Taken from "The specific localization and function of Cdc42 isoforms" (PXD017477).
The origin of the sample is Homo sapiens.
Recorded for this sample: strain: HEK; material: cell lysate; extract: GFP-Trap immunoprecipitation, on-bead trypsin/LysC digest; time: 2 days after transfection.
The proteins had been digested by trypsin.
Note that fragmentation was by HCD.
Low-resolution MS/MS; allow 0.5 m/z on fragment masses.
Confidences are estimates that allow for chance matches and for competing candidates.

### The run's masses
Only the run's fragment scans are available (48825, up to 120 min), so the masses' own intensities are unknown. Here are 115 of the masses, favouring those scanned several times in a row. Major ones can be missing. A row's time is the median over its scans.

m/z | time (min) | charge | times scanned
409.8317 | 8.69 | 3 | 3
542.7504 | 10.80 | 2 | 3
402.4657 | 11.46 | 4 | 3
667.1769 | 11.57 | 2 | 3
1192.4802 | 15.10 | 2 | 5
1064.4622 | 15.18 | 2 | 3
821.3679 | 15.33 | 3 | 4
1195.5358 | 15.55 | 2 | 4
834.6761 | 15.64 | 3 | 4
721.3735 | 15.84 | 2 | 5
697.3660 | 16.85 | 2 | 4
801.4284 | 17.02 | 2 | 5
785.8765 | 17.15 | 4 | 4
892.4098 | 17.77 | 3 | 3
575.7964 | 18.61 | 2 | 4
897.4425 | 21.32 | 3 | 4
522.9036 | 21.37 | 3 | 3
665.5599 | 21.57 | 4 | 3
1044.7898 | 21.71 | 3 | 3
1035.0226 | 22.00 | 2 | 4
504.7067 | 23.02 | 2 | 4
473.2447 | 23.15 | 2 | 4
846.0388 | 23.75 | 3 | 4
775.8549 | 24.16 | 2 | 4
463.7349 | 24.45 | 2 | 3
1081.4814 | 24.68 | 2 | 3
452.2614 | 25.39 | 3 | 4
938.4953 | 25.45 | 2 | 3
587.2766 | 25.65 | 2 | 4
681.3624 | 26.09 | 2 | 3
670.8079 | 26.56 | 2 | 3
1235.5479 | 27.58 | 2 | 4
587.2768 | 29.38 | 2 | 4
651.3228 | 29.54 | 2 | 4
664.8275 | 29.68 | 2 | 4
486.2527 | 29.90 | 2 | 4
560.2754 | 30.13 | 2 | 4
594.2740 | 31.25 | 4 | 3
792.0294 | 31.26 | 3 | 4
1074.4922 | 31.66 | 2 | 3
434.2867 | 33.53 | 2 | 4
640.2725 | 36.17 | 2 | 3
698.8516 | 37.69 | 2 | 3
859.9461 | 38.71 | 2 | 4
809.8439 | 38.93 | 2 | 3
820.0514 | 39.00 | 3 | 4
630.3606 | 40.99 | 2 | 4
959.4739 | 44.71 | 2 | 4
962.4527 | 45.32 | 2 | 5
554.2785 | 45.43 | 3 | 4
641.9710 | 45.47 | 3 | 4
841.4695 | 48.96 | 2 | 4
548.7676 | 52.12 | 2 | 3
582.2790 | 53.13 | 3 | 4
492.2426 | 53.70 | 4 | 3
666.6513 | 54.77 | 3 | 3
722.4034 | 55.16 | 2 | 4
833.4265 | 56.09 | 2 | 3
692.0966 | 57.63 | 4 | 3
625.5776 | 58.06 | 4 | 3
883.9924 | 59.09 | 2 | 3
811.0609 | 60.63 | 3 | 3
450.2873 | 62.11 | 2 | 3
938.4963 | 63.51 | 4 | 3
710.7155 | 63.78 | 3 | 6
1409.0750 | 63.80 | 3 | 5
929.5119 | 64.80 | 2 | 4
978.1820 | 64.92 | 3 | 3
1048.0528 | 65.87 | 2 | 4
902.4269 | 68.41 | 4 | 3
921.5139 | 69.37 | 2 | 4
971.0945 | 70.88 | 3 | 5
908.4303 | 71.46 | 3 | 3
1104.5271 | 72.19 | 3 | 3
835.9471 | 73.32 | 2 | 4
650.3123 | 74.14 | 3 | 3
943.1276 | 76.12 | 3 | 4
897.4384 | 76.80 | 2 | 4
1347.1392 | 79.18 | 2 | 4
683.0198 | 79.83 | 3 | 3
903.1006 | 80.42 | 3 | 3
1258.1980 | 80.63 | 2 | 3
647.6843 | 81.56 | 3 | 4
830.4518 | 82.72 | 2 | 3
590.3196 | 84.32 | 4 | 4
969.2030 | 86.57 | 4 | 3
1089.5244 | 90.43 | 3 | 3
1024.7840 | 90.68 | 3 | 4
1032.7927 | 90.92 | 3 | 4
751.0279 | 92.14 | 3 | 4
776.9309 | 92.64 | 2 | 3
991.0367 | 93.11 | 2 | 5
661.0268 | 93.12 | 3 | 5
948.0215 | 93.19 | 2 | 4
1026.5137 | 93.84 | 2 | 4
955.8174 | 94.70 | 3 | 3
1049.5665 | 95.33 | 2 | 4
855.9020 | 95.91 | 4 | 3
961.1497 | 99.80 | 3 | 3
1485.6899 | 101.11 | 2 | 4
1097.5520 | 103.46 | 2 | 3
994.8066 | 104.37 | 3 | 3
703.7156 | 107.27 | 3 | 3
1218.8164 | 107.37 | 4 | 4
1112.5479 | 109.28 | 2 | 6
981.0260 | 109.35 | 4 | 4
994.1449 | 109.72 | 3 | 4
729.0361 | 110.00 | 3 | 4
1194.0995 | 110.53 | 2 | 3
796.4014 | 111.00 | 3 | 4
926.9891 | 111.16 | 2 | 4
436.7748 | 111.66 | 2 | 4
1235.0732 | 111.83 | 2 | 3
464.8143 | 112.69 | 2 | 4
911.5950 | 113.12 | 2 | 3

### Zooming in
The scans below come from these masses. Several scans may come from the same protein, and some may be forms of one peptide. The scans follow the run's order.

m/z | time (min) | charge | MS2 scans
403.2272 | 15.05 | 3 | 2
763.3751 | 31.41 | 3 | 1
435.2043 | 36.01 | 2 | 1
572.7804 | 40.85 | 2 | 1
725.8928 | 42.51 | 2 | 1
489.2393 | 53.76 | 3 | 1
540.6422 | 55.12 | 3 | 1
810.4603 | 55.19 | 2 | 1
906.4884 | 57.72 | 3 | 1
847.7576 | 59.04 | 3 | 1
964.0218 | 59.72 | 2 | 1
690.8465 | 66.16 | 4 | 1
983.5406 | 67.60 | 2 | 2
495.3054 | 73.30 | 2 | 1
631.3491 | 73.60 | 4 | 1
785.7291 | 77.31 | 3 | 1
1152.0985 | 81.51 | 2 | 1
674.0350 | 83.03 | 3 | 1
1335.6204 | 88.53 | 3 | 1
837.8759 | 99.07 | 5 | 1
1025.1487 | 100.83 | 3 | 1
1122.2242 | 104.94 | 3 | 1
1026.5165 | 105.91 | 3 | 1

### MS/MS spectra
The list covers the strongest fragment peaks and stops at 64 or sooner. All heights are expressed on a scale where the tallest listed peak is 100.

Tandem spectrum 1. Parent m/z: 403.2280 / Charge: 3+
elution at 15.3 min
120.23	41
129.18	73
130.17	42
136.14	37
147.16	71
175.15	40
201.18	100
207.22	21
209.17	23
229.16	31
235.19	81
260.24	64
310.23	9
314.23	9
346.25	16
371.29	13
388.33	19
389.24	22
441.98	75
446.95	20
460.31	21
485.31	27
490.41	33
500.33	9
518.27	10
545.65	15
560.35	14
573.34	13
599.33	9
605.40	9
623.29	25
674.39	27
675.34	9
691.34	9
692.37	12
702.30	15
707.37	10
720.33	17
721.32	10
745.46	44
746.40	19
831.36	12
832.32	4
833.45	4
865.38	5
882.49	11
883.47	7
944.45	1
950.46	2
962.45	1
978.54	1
Labelled peaks: 129.18 is y1-H2O+, 147.16 is y1+, 201.18 is a2+, 229.16 is b2+, 260.24 is y2+, 371.29 is y3-H2O+, 389.24 is y3+, 441.98 is y8++, 460.31 is y4+, 490.41 is y9++, 573.34 is y5+, 674.39 is y6+, 675.34 is y6+ M+1, 745.46 is y7+, 746.40 is y7+ M+1, 865.38 is y8-NH3+, 882.49 is y8+, 883.47 is y8+ M+1
Best candidate: VEPHATIAEIK, 99%

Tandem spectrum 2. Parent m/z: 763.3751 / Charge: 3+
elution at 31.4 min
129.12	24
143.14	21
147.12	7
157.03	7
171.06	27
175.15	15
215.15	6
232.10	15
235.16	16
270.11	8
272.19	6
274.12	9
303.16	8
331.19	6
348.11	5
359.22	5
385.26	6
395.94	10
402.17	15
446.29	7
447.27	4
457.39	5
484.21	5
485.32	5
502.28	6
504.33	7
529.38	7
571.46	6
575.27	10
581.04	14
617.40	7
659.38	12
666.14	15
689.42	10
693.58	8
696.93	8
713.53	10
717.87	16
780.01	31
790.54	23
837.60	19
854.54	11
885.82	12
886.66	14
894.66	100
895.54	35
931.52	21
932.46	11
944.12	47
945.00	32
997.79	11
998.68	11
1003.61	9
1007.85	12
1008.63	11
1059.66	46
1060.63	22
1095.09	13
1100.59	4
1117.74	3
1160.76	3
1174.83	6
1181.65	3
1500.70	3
Labelled peaks: 143.14 is a2+, 171.06 is b2+, 175.15 is y1+, 274.12 is b3+, 331.19 is y2+, 385.26 is b4-NH3+, 402.17 is b4+, 457.39 is y8++, 484.21 is b5-NH3+, 529.38 is y10++, 581.04 is b11++, 780.01 is y15++, 837.60 is y16++, 894.66 is y17++, 944.12 is y18++, 1007.85 is y19++, 1059.66 is y20++, 1095.09 is y21++
Best candidate: VACQVNDNTNTAGSPGEVLSRR, 90%

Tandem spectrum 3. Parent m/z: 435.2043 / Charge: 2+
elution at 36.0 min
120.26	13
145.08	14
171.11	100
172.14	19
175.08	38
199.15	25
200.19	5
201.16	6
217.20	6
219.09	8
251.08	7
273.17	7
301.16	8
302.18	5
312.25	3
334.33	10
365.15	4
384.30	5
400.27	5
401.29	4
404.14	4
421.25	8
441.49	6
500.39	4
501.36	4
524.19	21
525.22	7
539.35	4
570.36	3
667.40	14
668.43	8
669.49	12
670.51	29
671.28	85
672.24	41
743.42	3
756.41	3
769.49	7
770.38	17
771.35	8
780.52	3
Labelled peaks: 120.26 is immonium F, 171.11 is a2+, 175.08 is y1+, 199.15 is b2+, 273.17 is y2-NH3+, 404.14 is y3-NH3+, 421.25 is y3+, 524.19 is y4+, 525.22 is y4+ M+1, 671.28 is y5+, 672.24 is y5+ M+1, 770.38 is y6+, 771.35 is y6+ M+1
Best candidate: VVFCMDR, 90%

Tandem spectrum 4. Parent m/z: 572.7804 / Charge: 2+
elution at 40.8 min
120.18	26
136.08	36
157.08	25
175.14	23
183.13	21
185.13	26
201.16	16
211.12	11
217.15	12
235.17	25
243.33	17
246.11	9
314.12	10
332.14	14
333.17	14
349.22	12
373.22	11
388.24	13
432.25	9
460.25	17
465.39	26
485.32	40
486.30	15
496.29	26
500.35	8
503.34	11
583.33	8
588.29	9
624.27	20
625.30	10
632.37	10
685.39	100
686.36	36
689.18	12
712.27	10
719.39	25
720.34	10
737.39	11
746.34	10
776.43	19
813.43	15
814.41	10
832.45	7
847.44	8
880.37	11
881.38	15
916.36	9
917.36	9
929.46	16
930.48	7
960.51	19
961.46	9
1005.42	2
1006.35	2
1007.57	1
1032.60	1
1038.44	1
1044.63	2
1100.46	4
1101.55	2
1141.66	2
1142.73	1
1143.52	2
Labelled peaks: 157.08 is y1-H2O+, 175.14 is y1+, 211.12 is b2-NH3+, 314.12 is b3-NH3+, 432.25 is a4+, 460.25 is b4+ or y4+, 588.29 is b5+, 685.39 is y6+, 686.36 is y6+ M+1, 814.41 is y7+
Best candidate: ARCEQPTSPR, 90%

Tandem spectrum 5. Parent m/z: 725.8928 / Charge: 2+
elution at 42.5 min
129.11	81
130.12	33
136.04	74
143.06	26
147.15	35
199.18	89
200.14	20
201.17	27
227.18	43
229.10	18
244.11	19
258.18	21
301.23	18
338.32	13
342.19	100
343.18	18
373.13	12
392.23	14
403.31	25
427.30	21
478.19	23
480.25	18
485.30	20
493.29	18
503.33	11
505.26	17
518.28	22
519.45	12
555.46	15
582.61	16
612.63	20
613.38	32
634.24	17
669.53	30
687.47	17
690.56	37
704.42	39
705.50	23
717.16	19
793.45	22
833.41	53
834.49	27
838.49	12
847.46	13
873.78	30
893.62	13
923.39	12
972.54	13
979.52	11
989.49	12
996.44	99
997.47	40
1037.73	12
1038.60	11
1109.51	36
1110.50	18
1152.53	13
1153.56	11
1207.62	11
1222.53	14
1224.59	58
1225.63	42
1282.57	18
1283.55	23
Labelled peaks: 129.11 is y1-H2O+, 136.04 is immonium Y, 147.15 is y1+, 199.18 is a2+, 227.18 is b2+, 258.18 is y2-NH3+, 342.19 is b3+, 403.31 is y3+, 427.30 is a4+, 518.28 is y4+, 555.46 is y9++, 669.53 is y11++, 704.42 is y6+, 705.50 is y6+ M+1, 717.16 is p-H2O++, 833.41 is y7+, 996.44 is y8+, 997.47 is y8+ M+1, 1109.51 is y9+, 1110.50 is y9+ M+1, 1207.62 is y10-NH3+, 1224.59 is y10+, 1225.63 is y10+ M+1
Best candidate: LLDLYESVDKQK, 99%

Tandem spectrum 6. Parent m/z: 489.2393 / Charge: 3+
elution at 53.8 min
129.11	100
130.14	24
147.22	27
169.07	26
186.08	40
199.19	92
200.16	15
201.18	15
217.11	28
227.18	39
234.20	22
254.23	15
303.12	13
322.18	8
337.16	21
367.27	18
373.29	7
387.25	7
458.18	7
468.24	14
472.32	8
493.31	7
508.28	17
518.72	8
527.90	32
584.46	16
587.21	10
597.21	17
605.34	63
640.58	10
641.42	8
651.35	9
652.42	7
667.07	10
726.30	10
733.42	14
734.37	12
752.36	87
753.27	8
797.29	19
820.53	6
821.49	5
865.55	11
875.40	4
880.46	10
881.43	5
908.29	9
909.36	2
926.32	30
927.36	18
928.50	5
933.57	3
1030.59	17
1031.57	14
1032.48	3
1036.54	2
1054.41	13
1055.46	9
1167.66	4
Labelled peaks: 129.11 is y1-H2O+, 147.22 is y1+, 169.07 is b2-NH3+ or y3++, 186.08 is b2+, 217.11 is y2-NH3+, 234.20 is y2+, 337.16 is y3+, 468.24 is y4+, 518.72 is y9-H2O++, 527.90 is y9++, 584.46 is y10++, 597.21 is y5+, 651.35 is b6-H2O+ or b12-H2O++, 726.30 is y6+, 797.29 is y7+, 908.29 is y8-H2O+, 926.32 is y8+, 927.36 is y8+ M+1, 1036.54 is y9-H2O+, 1054.41 is y9+, 1055.46 is y9+ M+1, 1167.66 is y10+
Best candidate: ANLIKEAEEMCSK, 90%

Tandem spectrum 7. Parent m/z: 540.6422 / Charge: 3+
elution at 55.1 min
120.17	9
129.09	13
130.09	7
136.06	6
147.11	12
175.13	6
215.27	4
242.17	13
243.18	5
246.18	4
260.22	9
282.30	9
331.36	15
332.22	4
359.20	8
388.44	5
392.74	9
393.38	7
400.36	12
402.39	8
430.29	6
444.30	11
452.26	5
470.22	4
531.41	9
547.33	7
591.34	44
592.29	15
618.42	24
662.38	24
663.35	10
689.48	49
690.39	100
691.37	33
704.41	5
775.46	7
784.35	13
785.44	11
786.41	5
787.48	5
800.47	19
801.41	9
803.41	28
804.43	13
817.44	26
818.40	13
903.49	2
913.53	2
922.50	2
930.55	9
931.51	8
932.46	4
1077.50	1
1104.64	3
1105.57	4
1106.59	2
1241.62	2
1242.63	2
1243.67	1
Labelled peaks: 120.17 is immonium F, 129.09 is y1-H2O+, 147.11 is y1+, 242.17 is y2-H2O+, 260.22 is y2+, 331.36 is y3+, 393.38 is b7-H2O++, 400.36 is y8-H2O++, 402.39 is b7++, 444.30 is y4+, 531.41 is y5+, 591.34 is b5+, 592.29 is b5+ M+1, 618.42 is y6+, 662.38 is a6+, 689.48 is y7+, 690.39 is b6+, 691.37 is b6+ M+1, 800.47 is y8-NH3+, 801.41 is y8-NH3+ M+1, 803.41 is b7+, 804.43 is b7+ M+1, 817.44 is y8+, 818.40 is y8+ M+1, 930.55 is y9+
Best candidate: ARDTFVLQASSLAIK, 99%

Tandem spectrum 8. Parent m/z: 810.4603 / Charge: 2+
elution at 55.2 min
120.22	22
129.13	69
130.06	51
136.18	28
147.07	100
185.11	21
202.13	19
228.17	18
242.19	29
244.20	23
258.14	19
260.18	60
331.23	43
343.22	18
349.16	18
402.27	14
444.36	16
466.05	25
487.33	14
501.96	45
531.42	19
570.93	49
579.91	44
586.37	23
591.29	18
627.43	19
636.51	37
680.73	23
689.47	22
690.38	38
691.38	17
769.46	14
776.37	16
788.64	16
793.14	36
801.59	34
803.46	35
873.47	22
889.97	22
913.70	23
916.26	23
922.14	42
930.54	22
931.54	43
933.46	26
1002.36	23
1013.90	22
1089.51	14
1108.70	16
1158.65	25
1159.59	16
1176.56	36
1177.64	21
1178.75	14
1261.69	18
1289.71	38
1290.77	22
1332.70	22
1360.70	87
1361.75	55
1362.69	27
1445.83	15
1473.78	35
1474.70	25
Same neutral mass as scan 7, in a different charge state and at about the same time. Recurring here: scan 7's b7++, y1+, y2+, y3+, y4+, y5+, y7+ and y9+.
Labelled peaks: 129.13 is y1-H2O+, 147.07 is y1+, 228.17 is b2+, 242.19 is y2-H2O+, 260.18 is y2+, 331.23 is y3+, 343.22 is b3+, 402.27 is b7++, 444.36 is y4+, 501.96 is b9++, 531.42 is y5+, 591.29 is b5+, 689.47 is y7+, 690.38 is b6+, 691.38 is b6+ M+1, 801.59 is p-H2O++, 803.46 is b7+, 930.54 is y9+, 931.54 is b8+, 1089.51 is b10+, 1158.65 is y11-H2O+ or b11-H2O+, 1176.56 is b11+ or y11+, 1261.69 is a12+, 1289.71 is b12+, 1290.77 is b12+ M+1, 1332.70 is a13+, 1360.70 is b13+, 1361.75 is b13+ M+1, 1445.83 is a14+, 1473.78 is b14+, 1474.70 is b14+ M+1
Best candidate: ARDTFVLQASSLAIK, 99%

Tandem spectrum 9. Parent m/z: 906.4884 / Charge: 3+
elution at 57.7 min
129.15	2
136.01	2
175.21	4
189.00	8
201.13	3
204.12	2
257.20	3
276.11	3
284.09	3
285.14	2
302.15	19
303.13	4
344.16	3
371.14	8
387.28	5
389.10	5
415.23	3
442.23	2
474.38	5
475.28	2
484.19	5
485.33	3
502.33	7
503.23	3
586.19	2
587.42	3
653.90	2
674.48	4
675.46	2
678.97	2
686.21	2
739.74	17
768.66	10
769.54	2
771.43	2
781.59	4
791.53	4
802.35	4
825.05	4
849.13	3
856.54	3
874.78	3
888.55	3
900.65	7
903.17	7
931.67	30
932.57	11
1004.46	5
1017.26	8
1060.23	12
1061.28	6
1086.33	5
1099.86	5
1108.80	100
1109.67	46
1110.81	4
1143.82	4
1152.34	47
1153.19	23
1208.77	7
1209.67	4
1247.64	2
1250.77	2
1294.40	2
Labelled peaks: 175.21 is y1+, 189.00 is b2+, 284.09 is b3-H2O+, 302.15 is b3+, 415.23 is b4+, 484.19 is b5-H2O+, 502.33 is b5+, 587.42 is y6+, 674.48 is y7+, 675.46 is y7+ M+1, 739.74 is y23+++, 768.66 is y24+++, 771.43 is y8+, 781.59 is y15++, 825.05 is y16++, 856.54 is b9+, 874.78 is y17++, 903.17 is y18++, 931.67 is y19++, 1060.23 is y22++, 1108.80 is y23++, 1152.34 is y24++, 1208.77 is y25++
Best candidate: MGLLSPSGIGGVSPR[Dimethyl]HALTSPSLGGQGR, 85%

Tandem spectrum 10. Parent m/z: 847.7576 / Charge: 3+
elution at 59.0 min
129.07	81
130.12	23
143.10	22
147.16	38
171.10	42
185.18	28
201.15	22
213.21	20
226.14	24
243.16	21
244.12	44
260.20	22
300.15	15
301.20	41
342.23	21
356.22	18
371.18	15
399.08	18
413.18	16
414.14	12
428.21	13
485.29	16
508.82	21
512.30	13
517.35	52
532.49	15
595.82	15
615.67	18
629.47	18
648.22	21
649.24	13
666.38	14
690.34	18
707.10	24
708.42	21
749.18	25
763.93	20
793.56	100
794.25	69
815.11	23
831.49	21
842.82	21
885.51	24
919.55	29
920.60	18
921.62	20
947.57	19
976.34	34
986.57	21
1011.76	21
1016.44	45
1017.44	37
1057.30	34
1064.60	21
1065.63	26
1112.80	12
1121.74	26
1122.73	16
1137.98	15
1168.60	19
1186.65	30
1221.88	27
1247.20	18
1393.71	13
Labelled peaks: 129.07 is y1-H2O+, 143.10 is a2+, 147.16 is y1+, 171.10 is b2+, 300.15 is b3+, 508.82 is y10++, 512.30 is y14+++, 517.35 is y5+, 629.47 is b6+, 648.22 is y6+, 707.10 is b12++, 815.11 is y22+++, 919.55 is y9+, 920.60 is y9+ M+1, 947.57 is b17++, 1016.44 is y10+, 1017.44 is y10+ M+1, 1057.30 is y19++, 1121.74 is y20++, 1221.88 is y22++
Best candidate: VAEEAEEIHFKELPSAIMPGSEK, 99%

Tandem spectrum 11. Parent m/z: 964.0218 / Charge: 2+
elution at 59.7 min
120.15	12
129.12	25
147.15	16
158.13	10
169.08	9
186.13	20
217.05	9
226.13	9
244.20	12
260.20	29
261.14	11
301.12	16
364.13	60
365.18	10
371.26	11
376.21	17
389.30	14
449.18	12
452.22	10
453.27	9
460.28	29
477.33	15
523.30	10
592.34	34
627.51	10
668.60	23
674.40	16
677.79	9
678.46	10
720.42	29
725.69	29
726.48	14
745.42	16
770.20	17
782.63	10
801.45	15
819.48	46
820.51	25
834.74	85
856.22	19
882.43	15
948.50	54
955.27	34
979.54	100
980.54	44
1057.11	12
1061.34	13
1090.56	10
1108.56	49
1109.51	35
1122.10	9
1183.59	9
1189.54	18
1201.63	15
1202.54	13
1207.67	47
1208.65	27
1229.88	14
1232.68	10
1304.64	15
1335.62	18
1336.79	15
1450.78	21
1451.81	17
Relative to scan 1, this peptide measures about 719.37 Da heavier. Shared peaks include scan 1's y1+, y2+, y3+, y4+, y6+, y7+ and y8+. Shifted by that mass: scan 1's b2+ to 948.50 (b8+ here).
Labelled peaks: 120.15 is immonium F, 129.12 is y1-H2O+, 147.15 is y1+, 217.05 is b2+, 260.20 is y2+, 364.13 is b3+, 365.18 is b3+ M+1, 371.26 is y3-H2O+, 389.30 is y3+, 449.18 is a4+, 460.28 is y4+, 477.33 is b4+, 523.30 is b9++, 592.34 is b5+, 627.51 is b11++, 668.60 is y12++, 674.40 is y6+, 720.42 is b6+, 745.42 is y7+, 782.63 is y14++, 801.45 is b7-H2O+, 819.48 is b7+, 820.51 is b7+ M+1, 834.74 is b15++, 856.22 is y15++, 882.43 is y8+, 948.50 is b8+, 955.27 is p-H2O++, 979.54 is y9+, 980.54 is y9+ M+1, 1090.56 is y10-H2O+, 1108.56 is y10+, 1109.51 is y10+ M+1, 1207.67 is y11+, 1208.65 is y11+ M+1, 1335.62 is y12+, 1336.79 is y12+ M+1, 1450.78 is y13+, 1451.81 is y13+ M+1
Best candidate: LCFLDKVEPHATIAEIK, 90%

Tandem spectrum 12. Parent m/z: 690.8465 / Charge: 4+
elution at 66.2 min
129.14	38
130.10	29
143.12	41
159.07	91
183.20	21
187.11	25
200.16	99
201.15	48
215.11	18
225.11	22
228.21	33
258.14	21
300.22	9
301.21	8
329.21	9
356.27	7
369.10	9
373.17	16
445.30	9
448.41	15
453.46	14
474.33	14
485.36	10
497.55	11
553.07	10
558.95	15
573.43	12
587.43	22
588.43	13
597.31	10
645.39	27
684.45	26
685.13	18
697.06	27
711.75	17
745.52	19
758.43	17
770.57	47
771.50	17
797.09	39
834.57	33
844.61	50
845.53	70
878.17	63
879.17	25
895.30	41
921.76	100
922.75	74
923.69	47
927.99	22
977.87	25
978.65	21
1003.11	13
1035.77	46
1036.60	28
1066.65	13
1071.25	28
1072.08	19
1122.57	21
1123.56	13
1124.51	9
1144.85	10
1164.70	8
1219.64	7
Labelled peaks: 129.14 is y1-H2O+, 159.07 is immonium W, 200.16 is a2+, 228.21 is b2+, 329.21 is b3+, 356.27 is y3-H2O+, 445.30 is y4+, 448.41 is y8++, 497.55 is y13+++, 597.31 is y16+++, 645.39 is y6+, 745.52 is y13++, 758.43 is y7+, 797.09 is y14++, 845.53 is y23+++, 895.30 is y16++ or y8+, 1003.11 is y18++
Best candidate: NLTEGLKESPVCTSGWYHLAEAQVK, 90%

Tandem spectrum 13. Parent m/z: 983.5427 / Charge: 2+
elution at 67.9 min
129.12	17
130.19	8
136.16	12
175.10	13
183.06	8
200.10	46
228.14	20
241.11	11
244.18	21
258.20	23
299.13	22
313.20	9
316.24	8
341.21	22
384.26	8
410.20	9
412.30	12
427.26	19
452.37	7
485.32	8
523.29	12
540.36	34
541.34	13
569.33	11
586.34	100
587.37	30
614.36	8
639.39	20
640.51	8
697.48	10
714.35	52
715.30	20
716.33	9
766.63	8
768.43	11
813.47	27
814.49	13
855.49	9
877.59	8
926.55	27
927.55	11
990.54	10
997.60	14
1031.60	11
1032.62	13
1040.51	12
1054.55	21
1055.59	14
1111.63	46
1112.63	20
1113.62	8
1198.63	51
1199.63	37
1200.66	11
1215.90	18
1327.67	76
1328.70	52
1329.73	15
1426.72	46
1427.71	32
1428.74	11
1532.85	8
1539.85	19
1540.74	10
Labelled peaks: nothing assigned
Best candidate: not identified

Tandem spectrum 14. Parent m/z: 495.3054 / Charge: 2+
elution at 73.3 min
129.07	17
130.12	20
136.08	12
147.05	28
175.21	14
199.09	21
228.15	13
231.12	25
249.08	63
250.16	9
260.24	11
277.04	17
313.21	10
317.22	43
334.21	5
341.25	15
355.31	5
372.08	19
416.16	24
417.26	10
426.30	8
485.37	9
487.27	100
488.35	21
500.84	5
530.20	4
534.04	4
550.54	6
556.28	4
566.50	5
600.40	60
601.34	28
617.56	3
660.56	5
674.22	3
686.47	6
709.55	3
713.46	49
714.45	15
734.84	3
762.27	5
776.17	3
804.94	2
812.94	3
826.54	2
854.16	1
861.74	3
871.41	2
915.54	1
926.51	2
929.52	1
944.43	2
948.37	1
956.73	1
Labelled peaks: 129.07 is y1-H2O+, 130.12 is y1-NH3+, 147.05 is y1+, 249.08 is a2+, 260.24 is y2+, 277.04 is b2+, 317.22 is y3+, 372.08 is b3-H2O+, 416.16 is y4+, 487.27 is y5+, 488.35 is y5+ M+1, 556.28 is b5-H2O+, 600.40 is y6+, 601.34 is y6+ M+1, 713.46 is y7+, 714.45 is y7+ M+1
Best candidate: EFLIAVGLK, 99%

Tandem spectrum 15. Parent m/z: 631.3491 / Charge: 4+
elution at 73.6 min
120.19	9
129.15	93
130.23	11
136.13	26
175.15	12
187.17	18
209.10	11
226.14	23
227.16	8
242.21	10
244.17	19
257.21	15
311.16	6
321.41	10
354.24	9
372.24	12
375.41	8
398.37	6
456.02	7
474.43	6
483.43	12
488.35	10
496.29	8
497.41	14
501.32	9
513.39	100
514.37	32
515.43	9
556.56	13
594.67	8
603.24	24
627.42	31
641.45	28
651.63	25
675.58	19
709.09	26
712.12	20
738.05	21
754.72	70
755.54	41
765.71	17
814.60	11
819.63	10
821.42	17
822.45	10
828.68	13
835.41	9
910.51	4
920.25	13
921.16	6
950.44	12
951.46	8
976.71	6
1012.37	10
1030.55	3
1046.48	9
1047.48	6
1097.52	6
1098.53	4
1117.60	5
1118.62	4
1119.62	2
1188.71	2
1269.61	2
Labelled peaks: 136.13 is immonium Y, 175.15 is y1+, 226.14 is b2-H2O+, 244.17 is b2+, 257.21 is y4++, 321.41 is y5++, 354.24 is b3-H2O+, 372.24 is b3+, 398.37 is y3-H2O+, 496.29 is y4-NH3+, 497.41 is b9++, 513.39 is y4+, 514.37 is y4+ M+1, 556.56 is y14+++, 641.45 is y5+, 651.63 is y11++, 709.09 is y12++, 738.05 is b14-H2O++, 754.72 is y6+, 755.54 is y6+ M+1, 765.71 is y13++, 819.63 is b15-H2O++, 828.68 is b15++, 920.25 is y16++, 976.71 is y17++, 1012.37 is y18++, 1030.55 is y8+, 1117.60 is y9+, 1118.62 is y9+ M+1, 1188.71 is y10+
Best candidate: DKQQALGDHLDLASYLLKPIQR, 99%

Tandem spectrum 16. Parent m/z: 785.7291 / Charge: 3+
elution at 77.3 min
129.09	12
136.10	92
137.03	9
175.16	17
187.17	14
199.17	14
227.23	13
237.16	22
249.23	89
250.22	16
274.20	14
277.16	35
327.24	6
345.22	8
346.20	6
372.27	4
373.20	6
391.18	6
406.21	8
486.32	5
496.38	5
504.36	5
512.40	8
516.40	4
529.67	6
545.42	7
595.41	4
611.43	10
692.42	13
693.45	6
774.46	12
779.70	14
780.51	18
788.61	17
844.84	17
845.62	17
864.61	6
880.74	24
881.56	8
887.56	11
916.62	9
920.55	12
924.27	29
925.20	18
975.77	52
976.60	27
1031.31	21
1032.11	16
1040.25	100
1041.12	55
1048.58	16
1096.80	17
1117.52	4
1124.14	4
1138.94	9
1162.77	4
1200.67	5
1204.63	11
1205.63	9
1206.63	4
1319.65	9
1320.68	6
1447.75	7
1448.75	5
Labelled peaks: 136.10 is immonium Y, 175.16 is y1+, 249.23 is a2+, 274.20 is y2+, 277.16 is b2+, 327.24 is y3-H2O+, 345.22 is y3+, 406.21 is b3+, 545.42 is y5+, 692.42 is y6+, 693.45 is y6+ M+1, 788.61 is y14++, 844.84 is y15++, 880.74 is y16++, 920.55 is y8+, 924.27 is y17++, 975.77 is y18++, 1040.25 is y19++, 1048.58 is y9+, 1096.80 is y20++, 1204.63 is y11+, 1205.63 is y11+ M+1, 1319.65 is y12+, 1320.68 is y12+ M+1, 1447.75 is y13+, 1448.75 is y13+ M+1
Best candidate: YLECSALQQDGVKEVFAEAVR, 90%

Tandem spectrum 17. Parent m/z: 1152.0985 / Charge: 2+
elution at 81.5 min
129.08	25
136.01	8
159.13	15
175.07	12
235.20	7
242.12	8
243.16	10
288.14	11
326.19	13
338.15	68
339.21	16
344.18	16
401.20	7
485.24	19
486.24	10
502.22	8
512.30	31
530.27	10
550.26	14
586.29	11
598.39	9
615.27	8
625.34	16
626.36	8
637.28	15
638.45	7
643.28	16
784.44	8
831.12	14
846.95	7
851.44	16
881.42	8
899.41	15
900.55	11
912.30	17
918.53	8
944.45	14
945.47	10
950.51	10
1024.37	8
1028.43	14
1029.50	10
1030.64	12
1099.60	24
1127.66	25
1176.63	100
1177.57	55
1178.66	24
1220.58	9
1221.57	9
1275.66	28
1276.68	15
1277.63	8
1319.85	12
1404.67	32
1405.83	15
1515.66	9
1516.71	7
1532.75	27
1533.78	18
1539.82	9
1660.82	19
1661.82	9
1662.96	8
Labelled peaks: 136.01 is immonium Y, 159.13 is immonium W, 175.07 is y1+, 243.16 is b2+, 326.19 is b3-H2O+, 338.15 is y2+, 344.18 is b3+, 502.22 is a4+, 512.30 is b4-H2O+, 530.27 is b4+, 550.26 is y4+, 615.27 is a5+, 625.34 is b5-H2O+, 626.36 is b5-H2O+ M+1, 637.28 is y5+, 643.28 is b5+, 831.12 is y14++, 851.44 is y7+, 881.42 is b7-H2O+, 899.41 is b7+, 900.55 is b7+ M+1, 950.51 is y8+, 1028.43 is b8+, 1029.50 is b8+ M+1, 1099.60 is a9+, 1127.66 is b9+, 1176.63 is y10+, 1177.57 is y10+ M+1, 1275.66 is y11+, 1276.68 is y11+ M+1, 1404.67 is y12+, 1405.83 is y12+ M+1, 1532.75 is y13+, 1533.78 is y13+ M+1, 1660.82 is y14+, 1661.82 is y14+ M+1
Best candidate: ELTWLKQEVPEVTLSPDYR, 99%

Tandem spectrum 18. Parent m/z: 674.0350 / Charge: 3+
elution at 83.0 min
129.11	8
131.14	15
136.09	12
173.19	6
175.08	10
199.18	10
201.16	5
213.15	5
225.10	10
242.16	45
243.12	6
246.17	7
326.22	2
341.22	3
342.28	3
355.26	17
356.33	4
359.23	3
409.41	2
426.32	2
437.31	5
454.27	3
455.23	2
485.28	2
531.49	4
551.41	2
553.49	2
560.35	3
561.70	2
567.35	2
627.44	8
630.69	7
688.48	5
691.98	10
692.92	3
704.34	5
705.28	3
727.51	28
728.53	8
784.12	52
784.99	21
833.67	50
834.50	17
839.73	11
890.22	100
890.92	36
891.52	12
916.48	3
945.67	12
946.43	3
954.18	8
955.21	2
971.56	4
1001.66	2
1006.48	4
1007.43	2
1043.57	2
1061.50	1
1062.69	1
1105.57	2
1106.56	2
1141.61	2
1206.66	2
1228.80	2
Labelled peaks: 136.09 is immonium Y, 175.08 is y1+, 225.10 is b2-NH3+, 242.16 is b2+, 355.26 is b3+, 356.33 is b3+ M+1, 454.27 is b4+, 567.35 is b5+, 627.44 is y10++, 691.98 is y11++, 704.34 is y5-H2O+, 727.51 is y12++, 784.12 is y13++, 833.67 is y14++, 890.22 is y15++, 954.18 is y16++, 1006.48 is y8-NH3+, 1007.43 is y8-NH3+ M+1, 1105.57 is y9-NH3+, 1106.56 is y9-NH3+ M+1
Best candidate: LQLVLAEMVATEREYVR, 99%

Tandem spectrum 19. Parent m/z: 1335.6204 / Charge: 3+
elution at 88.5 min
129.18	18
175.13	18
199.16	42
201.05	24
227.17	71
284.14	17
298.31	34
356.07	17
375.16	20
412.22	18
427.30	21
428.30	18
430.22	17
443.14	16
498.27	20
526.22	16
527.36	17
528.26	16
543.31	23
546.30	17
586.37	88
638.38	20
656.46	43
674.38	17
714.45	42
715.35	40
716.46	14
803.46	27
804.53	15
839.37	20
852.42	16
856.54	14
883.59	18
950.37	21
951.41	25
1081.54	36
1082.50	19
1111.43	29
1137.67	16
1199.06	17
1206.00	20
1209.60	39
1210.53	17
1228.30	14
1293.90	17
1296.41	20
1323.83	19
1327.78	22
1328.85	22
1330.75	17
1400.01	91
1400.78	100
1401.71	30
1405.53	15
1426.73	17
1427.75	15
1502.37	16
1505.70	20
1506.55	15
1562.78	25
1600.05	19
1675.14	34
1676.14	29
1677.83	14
Labelled peaks: 175.13 is y1+, 199.16 is a2+, 227.17 is b2+, 298.31 is b3+, 427.30 is b4+, 546.30 is y4+, 638.38 is b6-H2O+, 656.46 is b6+, 674.38 is y5+, 803.46 is y6+, 804.53 is y6+ M+1, 839.37 is y13++, 950.37 is y7+, 951.41 is y24+++, 1081.54 is y8+, 1082.50 is y8+ M+1, 1209.60 is y9+, 1210.53 is y9+ M+1, 1562.78 is y12-H2O+, 1675.14 is y29++, 1677.83 is y13+
Best candidate: ILAETQPELGTWGDGKGEDELSPEEIQMFEQENQR isolated at M+1, 30% / ILAETQPELGTWGDGKGEDELSPEEIQ[Deamidated]MFEQENQR, 20%

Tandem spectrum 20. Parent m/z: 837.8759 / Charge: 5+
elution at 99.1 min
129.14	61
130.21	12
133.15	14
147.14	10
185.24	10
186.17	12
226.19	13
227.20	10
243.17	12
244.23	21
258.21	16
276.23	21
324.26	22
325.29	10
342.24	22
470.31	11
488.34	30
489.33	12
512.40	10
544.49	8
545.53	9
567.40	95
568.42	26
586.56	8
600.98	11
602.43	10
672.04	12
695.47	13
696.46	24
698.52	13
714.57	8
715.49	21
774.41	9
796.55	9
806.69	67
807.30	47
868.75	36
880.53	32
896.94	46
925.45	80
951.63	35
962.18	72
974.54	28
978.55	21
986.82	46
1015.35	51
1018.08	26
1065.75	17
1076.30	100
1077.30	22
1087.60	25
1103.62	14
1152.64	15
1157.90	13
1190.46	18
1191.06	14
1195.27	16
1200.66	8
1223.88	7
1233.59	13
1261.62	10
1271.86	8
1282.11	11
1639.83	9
Labelled peaks: 129.14 is y1-H2O+, 147.14 is y1+, 226.19 is b2-NH3+, 243.17 is b2+, 258.21 is y2-H2O+, 276.23 is y2+, 324.26 is b3-H2O+, 342.24 is b3+, 470.31 is y4-H2O+, 488.34 is y4+, 544.49 is y9++, 600.98 is y10++, 602.43 is b5+, 698.52 is y6+ or b6-NH3+, 714.57 is b13++, 715.49 is b6+, 806.69 is y21+++, 974.54 is y8+, 1087.60 is y9+, 1200.66 is y10+, 1282.11 is y34+++
Best candidate: KNVFIIGATN[Deamidated]RPDIIDPAILRPGRLDQLIYIPLPDEK, 50% / KNVFIIGATNRPDIIDPAILRPGRLDQ[Deamidated]LIYIPLPDEK, 15% / KNVFIIGATNRPDIIDPAILRPGRLDQLIYIPLPDEK isolated at M+1, 5%

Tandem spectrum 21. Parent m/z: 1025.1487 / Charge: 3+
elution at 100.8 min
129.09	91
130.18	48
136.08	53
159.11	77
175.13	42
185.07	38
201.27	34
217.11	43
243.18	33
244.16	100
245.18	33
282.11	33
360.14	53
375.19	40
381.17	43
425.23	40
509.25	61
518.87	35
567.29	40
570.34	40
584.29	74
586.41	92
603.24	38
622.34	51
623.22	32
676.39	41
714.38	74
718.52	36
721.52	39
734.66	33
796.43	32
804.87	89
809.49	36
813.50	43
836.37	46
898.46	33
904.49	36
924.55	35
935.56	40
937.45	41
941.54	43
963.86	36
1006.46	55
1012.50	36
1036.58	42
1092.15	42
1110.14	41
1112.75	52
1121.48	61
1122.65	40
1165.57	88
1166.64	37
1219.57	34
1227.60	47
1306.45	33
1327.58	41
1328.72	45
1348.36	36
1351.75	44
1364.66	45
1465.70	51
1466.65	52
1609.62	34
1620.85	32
Labelled peaks: 129.09 is y1-H2O+, 136.08 is immonium Y, 159.11 is immonium W, 185.07 is a2+, 244.16 is y2+, 375.19 is y3+, 518.87 is b9++, 584.29 is b5+, 676.39 is b11++, 804.87 is y14++, 809.49 is b7+, 836.37 is y7+, 935.56 is y8+, 1006.46 is y9+, 1036.58 is b9+, 1121.48 is y10+, 1122.65 is y10+ M+1, 1165.57 is b10+, 1166.64 is b10+ M+1, 1327.58 is y22++, 1351.75 is b11+, 1364.66 is y12+, 1465.70 is b12+, 1466.65 is b12+ M+1
Best candidate: VLAHYPQNIEWNPFDQDAVNMLCMPK, 90%

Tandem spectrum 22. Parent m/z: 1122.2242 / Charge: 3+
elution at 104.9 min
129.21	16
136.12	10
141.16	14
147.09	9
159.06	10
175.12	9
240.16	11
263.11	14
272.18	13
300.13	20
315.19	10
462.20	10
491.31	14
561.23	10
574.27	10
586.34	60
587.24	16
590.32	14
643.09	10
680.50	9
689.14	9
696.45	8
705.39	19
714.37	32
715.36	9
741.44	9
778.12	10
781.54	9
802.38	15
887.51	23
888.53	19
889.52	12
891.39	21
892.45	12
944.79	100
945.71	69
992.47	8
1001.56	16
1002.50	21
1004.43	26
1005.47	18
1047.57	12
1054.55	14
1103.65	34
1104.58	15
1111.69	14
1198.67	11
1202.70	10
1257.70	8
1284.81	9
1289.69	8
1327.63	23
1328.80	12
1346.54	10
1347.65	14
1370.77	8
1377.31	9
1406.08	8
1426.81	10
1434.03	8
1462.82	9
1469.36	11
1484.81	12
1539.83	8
Labelled peaks: 129.21 is y1-H2O+ or y2-H2O++, 136.12 is immonium Y, 147.09 is y1+, 159.06 is immonium W, 272.18 is a2+, 300.13 is b2+, 491.31 is y4+, 586.34 is a5+, 590.32 is y5+, 705.39 is y6+, 778.12 is b14++, 891.39 is y7+ or b8+, 1004.43 is y8+, 1005.47 is y8+ M+1, 1047.57 is b9+, 1054.55 is y19++, 1103.65 is y9+, 1104.58 is y9+ M+1, 1202.70 is y10+, 1257.70 is b11+, 1289.69 is y11+, 1370.77 is b12+, 1434.03 is y26++, 1469.36 is y27++
Best candidate: LWQADCSSRPLLLAGYEDGSVVLWDVSEQK, 90%

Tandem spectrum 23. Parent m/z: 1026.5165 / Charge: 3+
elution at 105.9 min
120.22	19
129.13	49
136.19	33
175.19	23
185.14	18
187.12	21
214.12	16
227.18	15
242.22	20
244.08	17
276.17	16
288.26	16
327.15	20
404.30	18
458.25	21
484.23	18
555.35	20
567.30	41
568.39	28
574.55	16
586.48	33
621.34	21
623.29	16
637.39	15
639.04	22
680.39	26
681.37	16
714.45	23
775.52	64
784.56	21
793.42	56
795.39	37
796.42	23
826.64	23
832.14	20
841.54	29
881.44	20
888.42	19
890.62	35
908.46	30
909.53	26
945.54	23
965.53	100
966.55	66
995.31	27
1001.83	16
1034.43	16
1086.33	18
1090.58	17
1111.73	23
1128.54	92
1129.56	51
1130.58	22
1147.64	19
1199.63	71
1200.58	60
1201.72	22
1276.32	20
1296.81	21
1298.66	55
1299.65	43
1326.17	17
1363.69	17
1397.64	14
Labelled peaks: 136.19 is immonium Y, 175.19 is y1+, 276.17 is y2+, 288.26 is b2+, 327.15 is b3-H2O+, 404.30 is y3+, 458.25 is b4+, 567.30 is y4+, 574.55 is b11++, 621.34 is b5+, 639.04 is b12++, 680.39 is y5+, 784.56 is b15++, 793.42 is b7+, 795.39 is y6+, 796.42 is y6+ M+1, 832.14 is b16-H2O++, 881.44 is b17-H2O++, 890.62 is b17++, 908.46 is y7+, 965.53 is y8+, 966.55 is y8+ M+1, 1034.43 is b10+, 1128.54 is y9+, 1129.56 is y9+ M+1, 1147.64 is b11+, 1199.63 is y10+, 1200.58 is y10+ M+1, 1298.66 is y11+, 1299.65 is y11+ M+1, 1363.69 is b13+, 1397.64 is y12+
Best candidate: MRGIYTAPSGLESTCLVVAYGLDIYQTR, 90%

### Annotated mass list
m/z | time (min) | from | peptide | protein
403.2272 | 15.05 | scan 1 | VEPHATIAEIK | TECR
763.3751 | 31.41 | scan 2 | VACQVNDNTNTAGSPGEVLSRR | TRRAP
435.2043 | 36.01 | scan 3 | VVFCMDR | DNAJC7
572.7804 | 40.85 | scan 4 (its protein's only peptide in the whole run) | ARCEQPTSPR | A2ML1 (rests on one peptide)
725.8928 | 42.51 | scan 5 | LLDLYESVDKQK | SKIC3
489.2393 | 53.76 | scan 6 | ANLIKEAEEMCSK | NAA15
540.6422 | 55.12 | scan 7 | ARDTFVLQASSLAIK | PLEKHG4
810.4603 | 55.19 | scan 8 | ARDTFVLQASSLAIK | PLEKHG4
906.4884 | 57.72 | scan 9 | MGLLSPSGIGGVSPR[Dimethyl]HALTSPSLGGQGR | SAMD4B
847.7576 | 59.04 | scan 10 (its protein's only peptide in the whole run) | VAEEAEEIHFKELPSAIMPGSEK | NEK4 (rests on one peptide)
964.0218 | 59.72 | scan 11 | LCFLDKVEPHATIAEIK | TECR
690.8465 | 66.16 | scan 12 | NLTEGLKESPVCTSGWYHLAEAQVK | SKIC3
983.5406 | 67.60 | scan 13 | unassigned | -
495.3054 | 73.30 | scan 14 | EFLIAVGLK | ATG2B
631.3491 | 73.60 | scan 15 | DKQQALGDHLDLASYLLKPIQR | PLEKHG4
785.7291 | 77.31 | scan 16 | YLECSALQQDGVKEVFAEAVR | RHOG
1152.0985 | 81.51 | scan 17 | ELTWLKQEVPEVTLSPDYR | PLEKHG4
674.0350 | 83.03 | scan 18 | LQLVLAEMVATEREYVR | PLEKHG4
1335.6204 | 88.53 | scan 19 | ILAETQPELGTWGDGKGEDELSPEEIQMFEQENQR isolated at M+1 (only a guess) | STX18, if the peptide is right
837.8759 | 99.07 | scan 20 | KNVFIIGATN[Deamidated]RPDIIDPAILRPGRLDQLIYIPLPDEK (uncertain) | VCP, if the peptide is right
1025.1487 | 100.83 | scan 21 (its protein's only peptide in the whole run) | VLAHYPQNIEWNPFDQDAVNMLCMPK | DENND5B (rests on one peptide)
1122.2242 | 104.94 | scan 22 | LWQADCSSRPLLLAGYEDGSVVLWDVSEQK | GNB1L
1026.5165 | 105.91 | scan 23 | MRGIYTAPSGLESTCLVVAYGLDIYQTR | EMC1

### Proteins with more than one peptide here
- Scans 1 and 11: 2 peptides of Very-long-chain enoyl-CoA reductase (TECR, Q9NZ01). These scans cover residues 17-33 of its 308 residues.
- Scans 5 and 12: 2 peptides of Superkiller complex protein 3 (SKIC3, Q6PGP7). These scans cover residues 103-114 and 294-318 of its 1564 residues.
- Scans 7, 8, 15, 17 and 18: 4 peptides of Puratrophin-1 (PLEKHG4, Q58EX7). These scans cover residues 400-418, 733-749, 845-866 and 1001-1015 of its 1191 residues.